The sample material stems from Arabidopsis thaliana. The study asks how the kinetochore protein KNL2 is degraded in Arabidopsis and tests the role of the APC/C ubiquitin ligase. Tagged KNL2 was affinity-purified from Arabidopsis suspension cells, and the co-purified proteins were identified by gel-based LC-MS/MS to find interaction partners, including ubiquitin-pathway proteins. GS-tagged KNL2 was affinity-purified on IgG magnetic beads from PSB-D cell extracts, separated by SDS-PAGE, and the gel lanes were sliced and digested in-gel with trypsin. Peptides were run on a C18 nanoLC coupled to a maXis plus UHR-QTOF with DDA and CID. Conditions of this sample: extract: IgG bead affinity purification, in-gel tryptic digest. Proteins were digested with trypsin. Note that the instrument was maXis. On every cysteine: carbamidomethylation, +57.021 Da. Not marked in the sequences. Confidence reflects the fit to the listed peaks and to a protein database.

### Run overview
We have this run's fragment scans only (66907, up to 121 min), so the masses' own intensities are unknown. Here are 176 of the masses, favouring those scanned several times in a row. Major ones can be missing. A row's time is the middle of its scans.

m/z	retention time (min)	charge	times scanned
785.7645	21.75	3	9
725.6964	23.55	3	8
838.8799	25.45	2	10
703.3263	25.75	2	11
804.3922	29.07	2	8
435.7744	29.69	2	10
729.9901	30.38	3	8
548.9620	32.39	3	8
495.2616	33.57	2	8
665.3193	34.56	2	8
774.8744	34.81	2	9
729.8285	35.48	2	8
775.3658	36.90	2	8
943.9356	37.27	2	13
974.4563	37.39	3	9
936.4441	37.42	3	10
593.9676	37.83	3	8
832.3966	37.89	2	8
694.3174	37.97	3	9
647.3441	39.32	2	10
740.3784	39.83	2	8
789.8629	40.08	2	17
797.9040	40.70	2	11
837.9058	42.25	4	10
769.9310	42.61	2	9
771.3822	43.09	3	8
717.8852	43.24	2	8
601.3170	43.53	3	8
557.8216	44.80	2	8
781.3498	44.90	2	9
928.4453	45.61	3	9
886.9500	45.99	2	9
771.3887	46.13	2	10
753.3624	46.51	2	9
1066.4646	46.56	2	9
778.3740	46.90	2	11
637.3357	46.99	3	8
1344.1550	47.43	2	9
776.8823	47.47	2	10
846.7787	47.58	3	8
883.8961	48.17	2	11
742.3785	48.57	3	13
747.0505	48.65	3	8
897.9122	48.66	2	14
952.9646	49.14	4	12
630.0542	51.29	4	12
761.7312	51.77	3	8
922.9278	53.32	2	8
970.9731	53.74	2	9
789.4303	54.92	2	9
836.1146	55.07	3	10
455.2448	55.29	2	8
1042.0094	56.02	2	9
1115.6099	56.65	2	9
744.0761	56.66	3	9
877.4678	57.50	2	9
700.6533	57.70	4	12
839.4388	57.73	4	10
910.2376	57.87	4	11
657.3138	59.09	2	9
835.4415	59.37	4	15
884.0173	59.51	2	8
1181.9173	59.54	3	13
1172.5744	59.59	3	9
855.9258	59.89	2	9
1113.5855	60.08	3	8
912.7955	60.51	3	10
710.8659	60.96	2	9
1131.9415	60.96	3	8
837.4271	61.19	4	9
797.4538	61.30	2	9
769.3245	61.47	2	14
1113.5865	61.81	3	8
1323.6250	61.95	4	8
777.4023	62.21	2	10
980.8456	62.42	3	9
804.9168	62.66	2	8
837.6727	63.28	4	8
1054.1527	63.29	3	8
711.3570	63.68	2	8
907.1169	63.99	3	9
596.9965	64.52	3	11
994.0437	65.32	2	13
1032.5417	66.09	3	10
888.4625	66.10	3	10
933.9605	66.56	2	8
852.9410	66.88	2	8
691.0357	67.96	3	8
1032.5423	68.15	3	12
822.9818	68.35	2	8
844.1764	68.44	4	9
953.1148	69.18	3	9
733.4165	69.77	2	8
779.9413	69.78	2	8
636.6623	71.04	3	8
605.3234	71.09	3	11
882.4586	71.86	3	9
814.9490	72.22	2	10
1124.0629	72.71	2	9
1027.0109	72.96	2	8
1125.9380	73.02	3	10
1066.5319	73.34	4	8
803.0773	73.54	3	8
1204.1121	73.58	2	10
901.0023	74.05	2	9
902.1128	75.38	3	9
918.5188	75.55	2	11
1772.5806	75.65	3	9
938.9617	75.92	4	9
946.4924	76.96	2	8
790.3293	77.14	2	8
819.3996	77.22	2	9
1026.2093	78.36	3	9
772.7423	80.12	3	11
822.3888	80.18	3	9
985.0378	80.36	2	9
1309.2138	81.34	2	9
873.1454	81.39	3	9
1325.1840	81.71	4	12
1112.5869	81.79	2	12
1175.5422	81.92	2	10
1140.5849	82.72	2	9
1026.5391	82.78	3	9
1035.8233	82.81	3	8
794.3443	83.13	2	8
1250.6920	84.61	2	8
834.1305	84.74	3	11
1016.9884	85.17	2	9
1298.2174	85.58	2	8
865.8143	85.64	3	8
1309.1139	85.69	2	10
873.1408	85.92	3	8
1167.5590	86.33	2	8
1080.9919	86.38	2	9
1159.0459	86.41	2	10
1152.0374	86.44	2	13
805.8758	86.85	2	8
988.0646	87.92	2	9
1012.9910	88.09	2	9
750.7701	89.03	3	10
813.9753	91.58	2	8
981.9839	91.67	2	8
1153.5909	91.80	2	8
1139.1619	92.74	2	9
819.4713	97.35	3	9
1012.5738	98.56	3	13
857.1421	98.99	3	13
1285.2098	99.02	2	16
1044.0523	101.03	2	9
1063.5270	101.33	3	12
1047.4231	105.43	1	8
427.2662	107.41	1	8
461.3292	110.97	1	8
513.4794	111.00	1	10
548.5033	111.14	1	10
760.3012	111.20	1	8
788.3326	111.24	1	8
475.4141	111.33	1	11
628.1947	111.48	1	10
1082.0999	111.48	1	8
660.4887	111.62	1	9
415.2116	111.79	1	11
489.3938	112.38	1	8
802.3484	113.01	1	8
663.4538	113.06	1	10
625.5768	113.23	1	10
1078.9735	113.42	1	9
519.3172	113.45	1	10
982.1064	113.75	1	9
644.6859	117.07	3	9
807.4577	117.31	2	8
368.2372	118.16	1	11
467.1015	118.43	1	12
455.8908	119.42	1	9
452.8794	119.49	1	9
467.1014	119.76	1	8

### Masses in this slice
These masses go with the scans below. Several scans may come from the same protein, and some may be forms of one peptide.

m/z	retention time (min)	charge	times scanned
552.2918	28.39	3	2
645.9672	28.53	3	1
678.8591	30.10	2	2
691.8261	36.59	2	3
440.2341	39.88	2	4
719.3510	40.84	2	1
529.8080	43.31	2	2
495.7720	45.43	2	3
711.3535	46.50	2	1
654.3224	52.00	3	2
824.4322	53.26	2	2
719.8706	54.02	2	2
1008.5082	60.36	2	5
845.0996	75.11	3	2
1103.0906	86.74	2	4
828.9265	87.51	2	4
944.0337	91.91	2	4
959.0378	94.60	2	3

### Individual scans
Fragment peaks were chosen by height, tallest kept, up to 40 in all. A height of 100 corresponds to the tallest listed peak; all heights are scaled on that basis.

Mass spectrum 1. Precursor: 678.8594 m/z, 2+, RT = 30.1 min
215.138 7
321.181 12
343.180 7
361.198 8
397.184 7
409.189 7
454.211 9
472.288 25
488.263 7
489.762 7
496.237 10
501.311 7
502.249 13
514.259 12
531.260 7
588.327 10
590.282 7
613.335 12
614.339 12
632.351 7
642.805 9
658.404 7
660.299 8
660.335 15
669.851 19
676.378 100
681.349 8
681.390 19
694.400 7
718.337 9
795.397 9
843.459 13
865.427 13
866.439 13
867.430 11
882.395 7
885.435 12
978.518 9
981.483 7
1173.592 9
Likeliest peptide: ERVEELEPSIR
Probability: 0.90
Alternative assignments: none found
Protein: Signal recognition particle subunit SRP68 (AXX17_At5g61470, A0A178U844)
Interpreted peaks: y4 at 472.29; y7 at 843.46; y10++ at 614.34; b4 at 514.26; b7 at 885.44; precursor-H2O++ at 669.85

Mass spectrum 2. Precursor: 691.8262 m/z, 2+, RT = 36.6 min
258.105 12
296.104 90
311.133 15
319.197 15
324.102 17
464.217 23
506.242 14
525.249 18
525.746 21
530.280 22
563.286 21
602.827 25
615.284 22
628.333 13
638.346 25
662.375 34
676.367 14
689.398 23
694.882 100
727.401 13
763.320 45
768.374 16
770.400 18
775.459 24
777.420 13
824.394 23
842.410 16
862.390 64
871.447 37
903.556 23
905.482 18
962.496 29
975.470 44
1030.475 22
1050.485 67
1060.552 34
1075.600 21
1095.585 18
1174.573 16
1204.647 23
Likeliest peptide: CYPGGATIVMDAK
Probability: 0.99
Alternative assignments: none found
Protein: Conserved oligomeric Golgi complex subunit 8 (COG8, Q84K25)
Interpreted peaks: y4 at 464.22; y5 at 563.29; y6 at 676.37; y7 at 777.42; y9 at 905.48; y10 at 962.50; y11++ at 530.28; b2 at 324.10; b10 at 1050.49; a2 at 296.10

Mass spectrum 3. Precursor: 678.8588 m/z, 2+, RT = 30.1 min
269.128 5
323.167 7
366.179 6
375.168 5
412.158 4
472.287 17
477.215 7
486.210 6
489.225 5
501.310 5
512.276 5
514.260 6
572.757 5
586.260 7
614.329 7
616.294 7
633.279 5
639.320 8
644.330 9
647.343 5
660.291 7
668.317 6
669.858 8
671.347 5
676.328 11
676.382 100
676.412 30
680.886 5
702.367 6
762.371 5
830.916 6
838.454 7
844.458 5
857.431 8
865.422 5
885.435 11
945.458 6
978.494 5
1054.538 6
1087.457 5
Same precursor as scan 1 and at about the same time. Recurring here: scan 1's b4, b7, y4 and y10++.
Likeliest peptide: ERVEELEPSIR
Probability: 0.90
Alternative assignments: none found
Protein: Signal recognition particle subunit SRP68 (AXX17_At5g61470, A0A178U844)
Interpreted peaks: y4 at 472.29; y10++ at 614.33; b4 at 514.26; b7 at 885.44; y9-NH3 at 1054.54; b2-NH3 at 269.13; a7 at 857.43; precursor-H2O++ at 669.86

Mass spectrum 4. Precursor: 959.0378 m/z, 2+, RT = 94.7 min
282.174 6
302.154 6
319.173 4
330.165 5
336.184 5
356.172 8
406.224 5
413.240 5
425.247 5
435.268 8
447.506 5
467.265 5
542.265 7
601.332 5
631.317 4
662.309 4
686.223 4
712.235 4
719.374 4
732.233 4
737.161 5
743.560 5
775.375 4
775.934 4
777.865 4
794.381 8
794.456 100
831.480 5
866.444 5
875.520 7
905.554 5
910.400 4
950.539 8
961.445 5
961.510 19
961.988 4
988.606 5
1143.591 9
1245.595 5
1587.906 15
Likeliest peptide: DTIPGFLANIAATILTTGK
Probability: 0.90
Alternative assignments: none found
Protein: Gamma-tubulin complex component 2 (GCP2, Q9C5H9)
Interpreted peaks: y4 at 406.22; y9 at 875.52; y10 at 988.61; y16 at 1587.91; y16++ at 794.46; b3 at 330.17; b6 at 631.32; precursor-NH3++ at 950.54

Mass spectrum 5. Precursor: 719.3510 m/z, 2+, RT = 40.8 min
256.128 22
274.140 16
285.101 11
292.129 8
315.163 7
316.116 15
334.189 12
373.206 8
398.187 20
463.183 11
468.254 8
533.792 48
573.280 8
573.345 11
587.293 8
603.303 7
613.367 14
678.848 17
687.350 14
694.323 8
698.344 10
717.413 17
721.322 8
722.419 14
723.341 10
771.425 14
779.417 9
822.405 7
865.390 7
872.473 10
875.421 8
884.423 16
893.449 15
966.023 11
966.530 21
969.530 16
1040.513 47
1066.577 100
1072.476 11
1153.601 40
Likeliest peptide: M(ox)HLFDVVNQYR
Probability: 0.90
Alternative assignments: none found
Protein: Conserved oligomeric Golgi complex subunit 8 (COG8, Q84K25)
Interpreted peaks: y7 at 893.45; y8 at 1040.51; y9 at 1153.60; b2 at 285.10; b3 at 398.19; b3-CH4SO at 334.19; precursor-CH4SO++ at 687.35
Probably co-isolated: SSVVPPTPIEVADK, charge 2, m/z 719.89; its peaks: b3 at 274.14; b4 at 373.21; y7 at 771.43; y8 at 872.47; y9 at 969.53; y10 at 1066.58

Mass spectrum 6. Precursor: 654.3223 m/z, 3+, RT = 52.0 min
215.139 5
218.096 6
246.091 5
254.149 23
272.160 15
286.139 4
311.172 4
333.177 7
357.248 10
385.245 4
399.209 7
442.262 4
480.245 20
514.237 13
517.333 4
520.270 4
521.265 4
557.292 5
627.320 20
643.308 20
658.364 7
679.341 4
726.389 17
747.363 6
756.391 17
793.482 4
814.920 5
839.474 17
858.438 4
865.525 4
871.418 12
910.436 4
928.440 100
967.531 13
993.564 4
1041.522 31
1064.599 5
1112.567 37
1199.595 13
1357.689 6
Likeliest peptide: NMSTAVENFQLVLDSHR
Probability: 0.99
Alternative assignments: none found
Protein: Conserved oligomeric Golgi complex subunit 8 (COG8, Q84K25)
Interpreted peaks: y3 at 399.21; y4 at 514.24; y5 at 627.32; y6 at 726.39; y7 at 839.47; y8 at 967.53; y11 at 1357.69; y11++ at 679.34; y14++ at 814.92; y15++ at 858.44; b2 at 246.09; a2 at 218.10; internal-TAV-H2O at 254.15; internal-TAV at 272.16
Probably co-isolated: EIAEAYLGVTIK, charge 2, m/z 653.86; its peaks: y5 at 517.33; y7 at 793.48; y9 at 993.56; y10 at 1064.60

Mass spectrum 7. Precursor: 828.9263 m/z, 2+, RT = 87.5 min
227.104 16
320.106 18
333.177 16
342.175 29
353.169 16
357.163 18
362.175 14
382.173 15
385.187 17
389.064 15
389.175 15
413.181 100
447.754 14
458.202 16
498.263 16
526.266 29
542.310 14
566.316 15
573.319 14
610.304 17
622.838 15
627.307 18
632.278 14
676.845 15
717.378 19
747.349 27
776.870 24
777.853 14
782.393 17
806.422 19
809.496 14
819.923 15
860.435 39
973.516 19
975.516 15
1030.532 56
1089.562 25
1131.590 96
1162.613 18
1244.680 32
Likeliest peptide: (+26)-EAWLTGILEDLDQK
Probability: 0.90
Alternative assignments: none found
Protein: Conserved oligomeric Golgi complex subunit 8 (COG8, Q84K25)
Interpreted peaks: y6 at 747.35; y7 at 860.44; y8 at 973.52; y9 at 1030.53; y10 at 1131.59; y11 at 1244.68; y11++ at 622.84; b2 at 227.10; b3 at 413.18; b4 at 526.27; b5 at 627.31; a3 at 385.19; precursor-H2O++ at 819.92

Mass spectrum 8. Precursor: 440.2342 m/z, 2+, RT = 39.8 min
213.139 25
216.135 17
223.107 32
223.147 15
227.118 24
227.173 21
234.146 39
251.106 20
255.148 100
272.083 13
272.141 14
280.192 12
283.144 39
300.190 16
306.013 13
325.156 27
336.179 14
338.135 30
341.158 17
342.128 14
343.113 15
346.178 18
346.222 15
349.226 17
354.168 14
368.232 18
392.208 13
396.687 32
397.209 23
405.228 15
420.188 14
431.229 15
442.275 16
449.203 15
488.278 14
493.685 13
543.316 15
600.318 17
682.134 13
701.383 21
Likeliest peptide: none found

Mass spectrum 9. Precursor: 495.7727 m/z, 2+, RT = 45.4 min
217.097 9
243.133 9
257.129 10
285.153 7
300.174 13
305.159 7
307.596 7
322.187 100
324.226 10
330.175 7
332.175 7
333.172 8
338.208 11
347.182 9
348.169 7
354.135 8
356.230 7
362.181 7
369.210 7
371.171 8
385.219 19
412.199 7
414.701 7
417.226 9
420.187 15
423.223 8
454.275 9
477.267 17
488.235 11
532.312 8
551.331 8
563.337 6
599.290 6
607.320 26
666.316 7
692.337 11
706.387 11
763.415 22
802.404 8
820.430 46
Likeliest peptide: GLGGVGLDFR
Probability: 0.99
Alternative assignments: none found
Protein: Conserved oligomeric Golgi complex subunit 8 (COG8, Q84K25)
Interpreted peaks: y2 at 322.19; y5 at 607.32; y6 at 706.39; y7 at 763.42; y8 at 820.43; b4 at 285.15; y2-NH3 at 305.16; y3-NH3 at 420.19

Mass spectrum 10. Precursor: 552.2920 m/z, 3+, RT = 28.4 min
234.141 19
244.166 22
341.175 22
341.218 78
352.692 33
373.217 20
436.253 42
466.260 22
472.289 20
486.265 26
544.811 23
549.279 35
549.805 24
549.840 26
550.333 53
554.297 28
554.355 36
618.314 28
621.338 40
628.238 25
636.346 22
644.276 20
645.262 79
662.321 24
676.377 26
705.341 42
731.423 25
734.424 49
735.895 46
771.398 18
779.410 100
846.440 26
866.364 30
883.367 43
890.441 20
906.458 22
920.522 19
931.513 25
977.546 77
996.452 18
Likeliest peptide: none found

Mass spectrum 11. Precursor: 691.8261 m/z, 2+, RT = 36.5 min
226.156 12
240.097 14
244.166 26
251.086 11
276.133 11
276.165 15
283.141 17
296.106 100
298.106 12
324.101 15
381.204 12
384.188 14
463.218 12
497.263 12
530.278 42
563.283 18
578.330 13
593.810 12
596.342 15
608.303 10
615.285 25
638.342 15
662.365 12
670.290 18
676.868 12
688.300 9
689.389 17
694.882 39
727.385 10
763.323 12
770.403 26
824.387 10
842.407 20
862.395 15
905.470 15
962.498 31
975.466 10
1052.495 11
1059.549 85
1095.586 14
The same precursor as scan 2 and at about the same time. Shared peaks include scan 2's b2, y5, y9, y10 and y11++.
Likeliest peptide: CYPGGATIVMDAK
Probability: 0.90
Alternative assignments: none found
Protein: Conserved oligomeric Golgi complex subunit 8 (COG8, Q84K25)
Interpreted peaks: y5 at 563.28; y9 at 905.47; y10 at 962.50; y11 at 1059.55; y11++ at 530.28; b2 at 324.10; a2 at 296.11; internal-PGGA at 283.14; internal-PGGAT at 384.19

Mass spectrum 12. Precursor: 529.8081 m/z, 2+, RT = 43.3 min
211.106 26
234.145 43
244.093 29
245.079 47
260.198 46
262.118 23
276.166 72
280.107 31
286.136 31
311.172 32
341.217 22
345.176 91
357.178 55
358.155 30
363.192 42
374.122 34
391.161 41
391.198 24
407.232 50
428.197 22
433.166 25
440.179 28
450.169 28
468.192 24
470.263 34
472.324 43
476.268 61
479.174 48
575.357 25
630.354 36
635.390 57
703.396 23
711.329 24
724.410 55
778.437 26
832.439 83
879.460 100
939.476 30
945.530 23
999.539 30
Likeliest peptide: LIENLLESK
Probability: 0.99
Alternative assignments: none found
Protein: Microtubule-associated protein 70-4 (MAP70.4, Q9LQU7)
Interpreted peaks: y2 at 234.15; y3 at 363.19; y4 at 476.27; y6 at 703.40; y7 at 832.44; y8 at 945.53; b4 at 470.26; y3-H2O at 345.18; internal-NLL at 341.22; internal-IEN at 357.18

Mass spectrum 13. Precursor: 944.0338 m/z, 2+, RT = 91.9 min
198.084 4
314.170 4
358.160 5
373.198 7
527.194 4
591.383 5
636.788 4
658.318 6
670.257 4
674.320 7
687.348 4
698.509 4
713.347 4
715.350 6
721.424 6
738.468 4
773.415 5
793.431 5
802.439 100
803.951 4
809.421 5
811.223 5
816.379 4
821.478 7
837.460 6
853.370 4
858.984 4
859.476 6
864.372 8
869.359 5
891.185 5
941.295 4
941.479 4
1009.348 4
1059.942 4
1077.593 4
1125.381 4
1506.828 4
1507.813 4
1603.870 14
Likeliest peptide: GLLPPLFEEAVLNLFSK
Probability: 0.90
Alternative assignments: none found
Protein: Conserved oligomeric Golgi complex subunit 8 (COG8, Q84K25)
Interpreted peaks: y6 at 721.42; y14 at 1603.87; y14++ at 802.44; y15++ at 858.98; b6 at 591.38; b7 at 738.47; b14 at 1506.83; y14-H2O++ at 793.43; internal-PPLFEE at 713.35

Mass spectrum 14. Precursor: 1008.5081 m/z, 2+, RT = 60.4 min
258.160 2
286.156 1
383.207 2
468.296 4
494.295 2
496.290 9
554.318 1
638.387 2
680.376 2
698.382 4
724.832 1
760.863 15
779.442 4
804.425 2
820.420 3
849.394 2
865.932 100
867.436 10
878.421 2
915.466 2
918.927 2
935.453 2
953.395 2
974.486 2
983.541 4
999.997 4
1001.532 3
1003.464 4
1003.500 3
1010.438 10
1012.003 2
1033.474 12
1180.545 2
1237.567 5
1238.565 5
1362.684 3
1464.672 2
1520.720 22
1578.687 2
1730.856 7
Likeliest peptide: WVPLPSVGFPSSGINEDSK
Probability: 0.99
Alternative assignments: none found
Protein: Conserved oligomeric Golgi complex subunit 8 (COG8, Q84K25)
Interpreted peaks: y8 at 849.39; y10 at 1033.47; y11 at 1180.55; y12 at 1237.57; y15 at 1520.72; y15++ at 760.86; y17 at 1730.86; y17++ at 865.93; y18++ at 915.47; b2 at 286.16; b3 at 383.21; b4 at 496.29; b6 at 680.38; b7 at 779.44; b9 at 983.54; a2 at 258.16; a4 at 468.30; precursor-NH3++ at 1000.00; internal-PLPSV at 494.30; y12 iso1 at 1238.57

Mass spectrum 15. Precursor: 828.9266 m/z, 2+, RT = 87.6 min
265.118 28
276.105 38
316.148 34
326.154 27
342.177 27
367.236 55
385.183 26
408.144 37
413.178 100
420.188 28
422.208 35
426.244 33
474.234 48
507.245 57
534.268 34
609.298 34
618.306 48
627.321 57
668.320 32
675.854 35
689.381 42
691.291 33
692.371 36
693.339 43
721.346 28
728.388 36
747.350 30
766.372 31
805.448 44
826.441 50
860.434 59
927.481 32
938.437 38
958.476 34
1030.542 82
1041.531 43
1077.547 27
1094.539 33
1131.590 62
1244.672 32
Likeliest peptide: (+26)-EAWLTGILEDLDQK
Probability: 0.40
Alternative assignments: none of these 0.60
Protein: Conserved oligomeric Golgi complex subunit 8 (COG8, Q84K25), if the peptide is right
Interpreted peaks: y5 at 618.31; y6 at 747.35; y7 at 860.43; y9 at 1030.54; y10 at 1131.59; y11 at 1244.67; b3 at 413.18; y7-NH3++ at 422.21; b5-H2O at 609.30; a3 at 385.18

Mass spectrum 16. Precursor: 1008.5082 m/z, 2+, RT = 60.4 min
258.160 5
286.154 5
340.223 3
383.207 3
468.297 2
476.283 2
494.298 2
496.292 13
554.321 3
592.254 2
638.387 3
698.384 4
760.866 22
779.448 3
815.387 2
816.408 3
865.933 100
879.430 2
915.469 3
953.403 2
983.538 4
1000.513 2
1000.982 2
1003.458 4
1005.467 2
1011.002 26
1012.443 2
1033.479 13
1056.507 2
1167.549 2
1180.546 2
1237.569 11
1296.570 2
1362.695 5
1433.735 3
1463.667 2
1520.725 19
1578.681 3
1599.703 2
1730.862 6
The same precursor as scan 14 and at about the same time. Shared peaks include that scan's y10, y11, y12, y15, y15++, y17, y17++ and y18++.
Likeliest peptide: WVPLPSVGFPSSGINEDSK
Probability: 0.90
Alternative assignments: none found
Protein: Conserved oligomeric Golgi complex subunit 8 (COG8, Q84K25)
Interpreted peaks: y5 at 592.25; y10 at 1033.48; y11 at 1180.55; y12 at 1237.57; y15 at 1520.73; y15++ at 760.87; y17 at 1730.86; y17++ at 865.93; y18++ at 915.47; b2 at 286.15; b3 at 383.21; b4 at 496.29; b7 at 779.45; b9 at 983.54; a2 at 258.16; a4 at 468.30; internal-PLPSV at 494.30

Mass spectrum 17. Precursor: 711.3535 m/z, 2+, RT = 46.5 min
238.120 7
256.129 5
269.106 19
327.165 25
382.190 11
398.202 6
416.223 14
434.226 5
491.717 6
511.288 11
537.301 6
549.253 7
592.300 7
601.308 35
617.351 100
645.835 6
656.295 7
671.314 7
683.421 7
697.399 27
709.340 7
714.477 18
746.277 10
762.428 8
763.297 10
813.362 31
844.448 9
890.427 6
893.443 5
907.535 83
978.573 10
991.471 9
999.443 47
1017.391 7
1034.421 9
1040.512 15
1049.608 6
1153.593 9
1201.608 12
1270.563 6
Against scan 5, this peptide measures about 15.99 Da lighter. The peaks in common include scan 5's y7, y8 and y9. Shifted by that mass: that scan's b2 to 269.11, b3 to 382.19.
Likeliest peptide: MHLFDVVNQYR
Probability: 0.90
Alternative assignments: none found
Protein: Conserved oligomeric Golgi complex subunit 8 (COG8, Q84K25)
Interpreted peaks: y7 at 893.44; y8 at 1040.51; y9 at 1153.59; y10++ at 645.84; b2 at 269.11; b3 at 382.19
Probably co-isolated: QYANDNGVDGVWTYDDATK, charge 3, m/z 711.31; its peaks: y4 at 434.23; y5 at 549.25; b7 at 763.30; y7 at 813.36; y8 at 999.44

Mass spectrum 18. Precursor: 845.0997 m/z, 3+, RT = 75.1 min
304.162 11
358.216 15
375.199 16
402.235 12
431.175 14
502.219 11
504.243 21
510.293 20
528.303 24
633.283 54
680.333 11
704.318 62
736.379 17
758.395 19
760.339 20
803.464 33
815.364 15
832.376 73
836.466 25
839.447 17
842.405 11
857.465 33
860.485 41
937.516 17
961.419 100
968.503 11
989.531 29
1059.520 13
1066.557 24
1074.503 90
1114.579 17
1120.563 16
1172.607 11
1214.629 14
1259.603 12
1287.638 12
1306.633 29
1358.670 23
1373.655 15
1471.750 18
Likeliest peptide: SNLQTSELLQIGEMEGPALDLFK
Probability: 0.90
Alternative assignments: none found
Protein: Signal recognition particle subunit SRP68 (AXX17_At5g61470, A0A178U844)
Interpreted peaks: y7 at 803.46; y7++ at 402.24; y8 at 860.49; y9 at 989.53; y10 at 1120.56; y12 at 1306.63; b7 at 760.34; b10 at 1114.58; y22-H2O++ at 1214.63; b9-H2O at 968.50; internal-PALDL at 510.29

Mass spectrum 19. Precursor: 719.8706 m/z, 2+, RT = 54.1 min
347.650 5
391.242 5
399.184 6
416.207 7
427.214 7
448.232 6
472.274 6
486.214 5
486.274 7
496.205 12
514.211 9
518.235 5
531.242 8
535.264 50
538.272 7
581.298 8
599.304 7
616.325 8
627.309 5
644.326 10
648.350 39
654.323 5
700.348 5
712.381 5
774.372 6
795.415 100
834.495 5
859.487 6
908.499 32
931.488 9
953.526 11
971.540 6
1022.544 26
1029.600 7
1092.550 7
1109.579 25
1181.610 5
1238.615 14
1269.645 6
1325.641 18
Likeliest peptide: LSESNLFLSLCR
Probability: 0.99
Alternative assignments: none found
Protein: Conserved oligomeric Golgi complex subunit 8 (COG8, Q84K25)
Interpreted peaks: y3 at 448.23; y4 at 535.26; y5 at 648.35; y6 at 795.42; y7 at 908.50; y8 at 1022.54; y9 at 1109.58; y10 at 1238.62; y11 at 1325.64; b5 at 531.24; b6 at 644.33; y4-NH3 at 518.24; y9-NH3 at 1092.55; y11-H2O++ at 654.32; b4-H2O at 399.18; b5-NH3 at 514.21; b7-NH3 at 774.37; a6 at 616.33

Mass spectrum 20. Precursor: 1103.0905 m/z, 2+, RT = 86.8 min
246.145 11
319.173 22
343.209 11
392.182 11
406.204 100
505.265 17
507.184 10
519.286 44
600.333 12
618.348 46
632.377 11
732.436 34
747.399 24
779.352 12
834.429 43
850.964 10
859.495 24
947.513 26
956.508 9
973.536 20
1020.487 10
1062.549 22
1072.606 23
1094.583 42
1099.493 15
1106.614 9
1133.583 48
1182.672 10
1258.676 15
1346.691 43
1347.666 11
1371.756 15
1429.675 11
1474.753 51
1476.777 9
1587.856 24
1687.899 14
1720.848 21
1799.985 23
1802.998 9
Likeliest peptide: LYDLLLQNVADLSDLISSGR
Probability: 0.99
Alternative assignments: none found
Protein: Signal recognition particle subunit SRP68 (AXX17_At5g61470, A0A178U844)
Interpreted peaks: y3 at 319.17; y4 at 406.20; y5 at 519.29; y6 at 632.38; y7 at 747.40; y8 at 834.43; y9 at 947.51; y10 at 1062.55; y11 at 1133.58; y13 at 1346.69; y14 at 1474.75; y15 at 1587.86; y16++ at 850.96; b3 at 392.18; b4 at 505.27; b5 at 618.35; b7 at 859.50; b8 at 973.54; b9 at 1072.61; b11 at 1258.68; b12 at 1371.76; b16 at 1799.99; b5-H2O at 600.33; b8-NH3 at 956.51; precursor-NH3++ at 1094.58

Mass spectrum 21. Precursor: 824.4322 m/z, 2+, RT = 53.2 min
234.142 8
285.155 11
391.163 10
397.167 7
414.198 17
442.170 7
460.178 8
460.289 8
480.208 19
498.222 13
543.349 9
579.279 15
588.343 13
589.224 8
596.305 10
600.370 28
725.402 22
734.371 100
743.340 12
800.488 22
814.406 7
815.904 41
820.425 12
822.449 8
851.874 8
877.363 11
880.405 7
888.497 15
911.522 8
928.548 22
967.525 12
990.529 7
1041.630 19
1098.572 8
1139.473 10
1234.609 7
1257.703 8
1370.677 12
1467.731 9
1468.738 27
Likeliest peptide: EFNSELQSLGPVLSK
Probability: 0.99
Alternative assignments: none found
Protein: Gamma-tubulin complex component 2 (GCP2, Q9C5H9)
Interpreted peaks: y2 at 234.14; y5 at 543.35; y6 at 600.37; y8 at 800.49; y9 at 928.55; y10 at 1041.63; y12 at 1257.70; b3 at 391.16; y9-NH3 at 911.52; b4-H2O at 460.18; b5-H2O at 589.22

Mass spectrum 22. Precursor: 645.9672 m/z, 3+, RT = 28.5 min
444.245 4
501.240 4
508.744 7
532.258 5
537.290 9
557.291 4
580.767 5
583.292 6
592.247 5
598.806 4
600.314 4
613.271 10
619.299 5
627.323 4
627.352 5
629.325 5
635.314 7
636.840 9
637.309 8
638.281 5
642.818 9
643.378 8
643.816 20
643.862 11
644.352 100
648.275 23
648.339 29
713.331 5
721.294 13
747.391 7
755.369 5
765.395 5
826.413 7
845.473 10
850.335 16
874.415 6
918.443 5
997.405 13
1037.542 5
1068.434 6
Likeliest peptide: DRKPEEIAFEEECQR
Probability: 0.90
Alternative assignments: none found
Protein: Signal recognition particle subunit SRP68 (AXX17_At5g61470, A0A178U844)
Interpreted peaks: y4 at 592.25; y5 at 721.29; y6 at 850.34; y7 at 997.41; y8 at 1068.43; b6 at 755.37

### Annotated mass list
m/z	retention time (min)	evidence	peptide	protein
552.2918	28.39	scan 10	unknown	-
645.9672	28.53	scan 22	DRKPEEIAFEEECQR	Signal recognition particle subunit SRP68 (A0A178U844)
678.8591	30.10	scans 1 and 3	ERVEELEPSIR	Signal recognition particle subunit SRP68 (A0A178U844)
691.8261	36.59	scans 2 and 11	CYPGGATIVMDAK	COG8
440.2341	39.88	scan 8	unknown	-
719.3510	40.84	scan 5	M(ox)HLFDVVNQYR	COG8
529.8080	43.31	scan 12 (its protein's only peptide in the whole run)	LIENLLESK	MAP70.4 (rests on one peptide)
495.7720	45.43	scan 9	GLGGVGLDFR	COG8
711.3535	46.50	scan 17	MHLFDVVNQYR	COG8
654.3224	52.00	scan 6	NMSTAVENFQLVLDSHR	COG8
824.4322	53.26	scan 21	EFNSELQSLGPVLSK	GCP2
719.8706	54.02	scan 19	LSESNLFLSLCR	COG8
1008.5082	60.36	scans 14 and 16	WVPLPSVGFPSSGINEDSK	COG8
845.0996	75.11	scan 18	SNLQTSELLQIGEMEGPALDLFK	Signal recognition particle subunit SRP68 (A0A178U844)
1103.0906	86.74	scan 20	LYDLLLQNVADLSDLISSGR	Signal recognition particle subunit SRP68 (A0A178U844)
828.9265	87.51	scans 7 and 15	(+26)-EAWLTGILEDLDQK	COG8
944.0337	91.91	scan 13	GLLPPLFEEAVLNLFSK	COG8
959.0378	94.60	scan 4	DTIPGFLANIAATILTTGK	GCP2

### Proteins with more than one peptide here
- Scans 1, 3, 18, 20 and 22: 4 peptides of Signal recognition particle subunit SRP68 (AXX17_At5g61470, A0A178U844). These scans cover residues 205-215, 224-246 and 393-427 of its 605 residues.
- Scans 2, 5, 6, 7, 9, 11, 13, 14, 16, 17 and 19: 8 peptides of Conserved oligomeric Golgi complex subunit 8 (COG8, Q84K25). These scans cover residues 231-244, 259-269, 329-391, 458-469 and 486-498 of its 569 residues. Scan 15 may belong here too.
- Scans 4 and 21: 2 peptides of Gamma-tubulin complex component 2 (GCP2, Q9C5H9). These scans cover residues 288-306 and 643-657 of its 678 residues.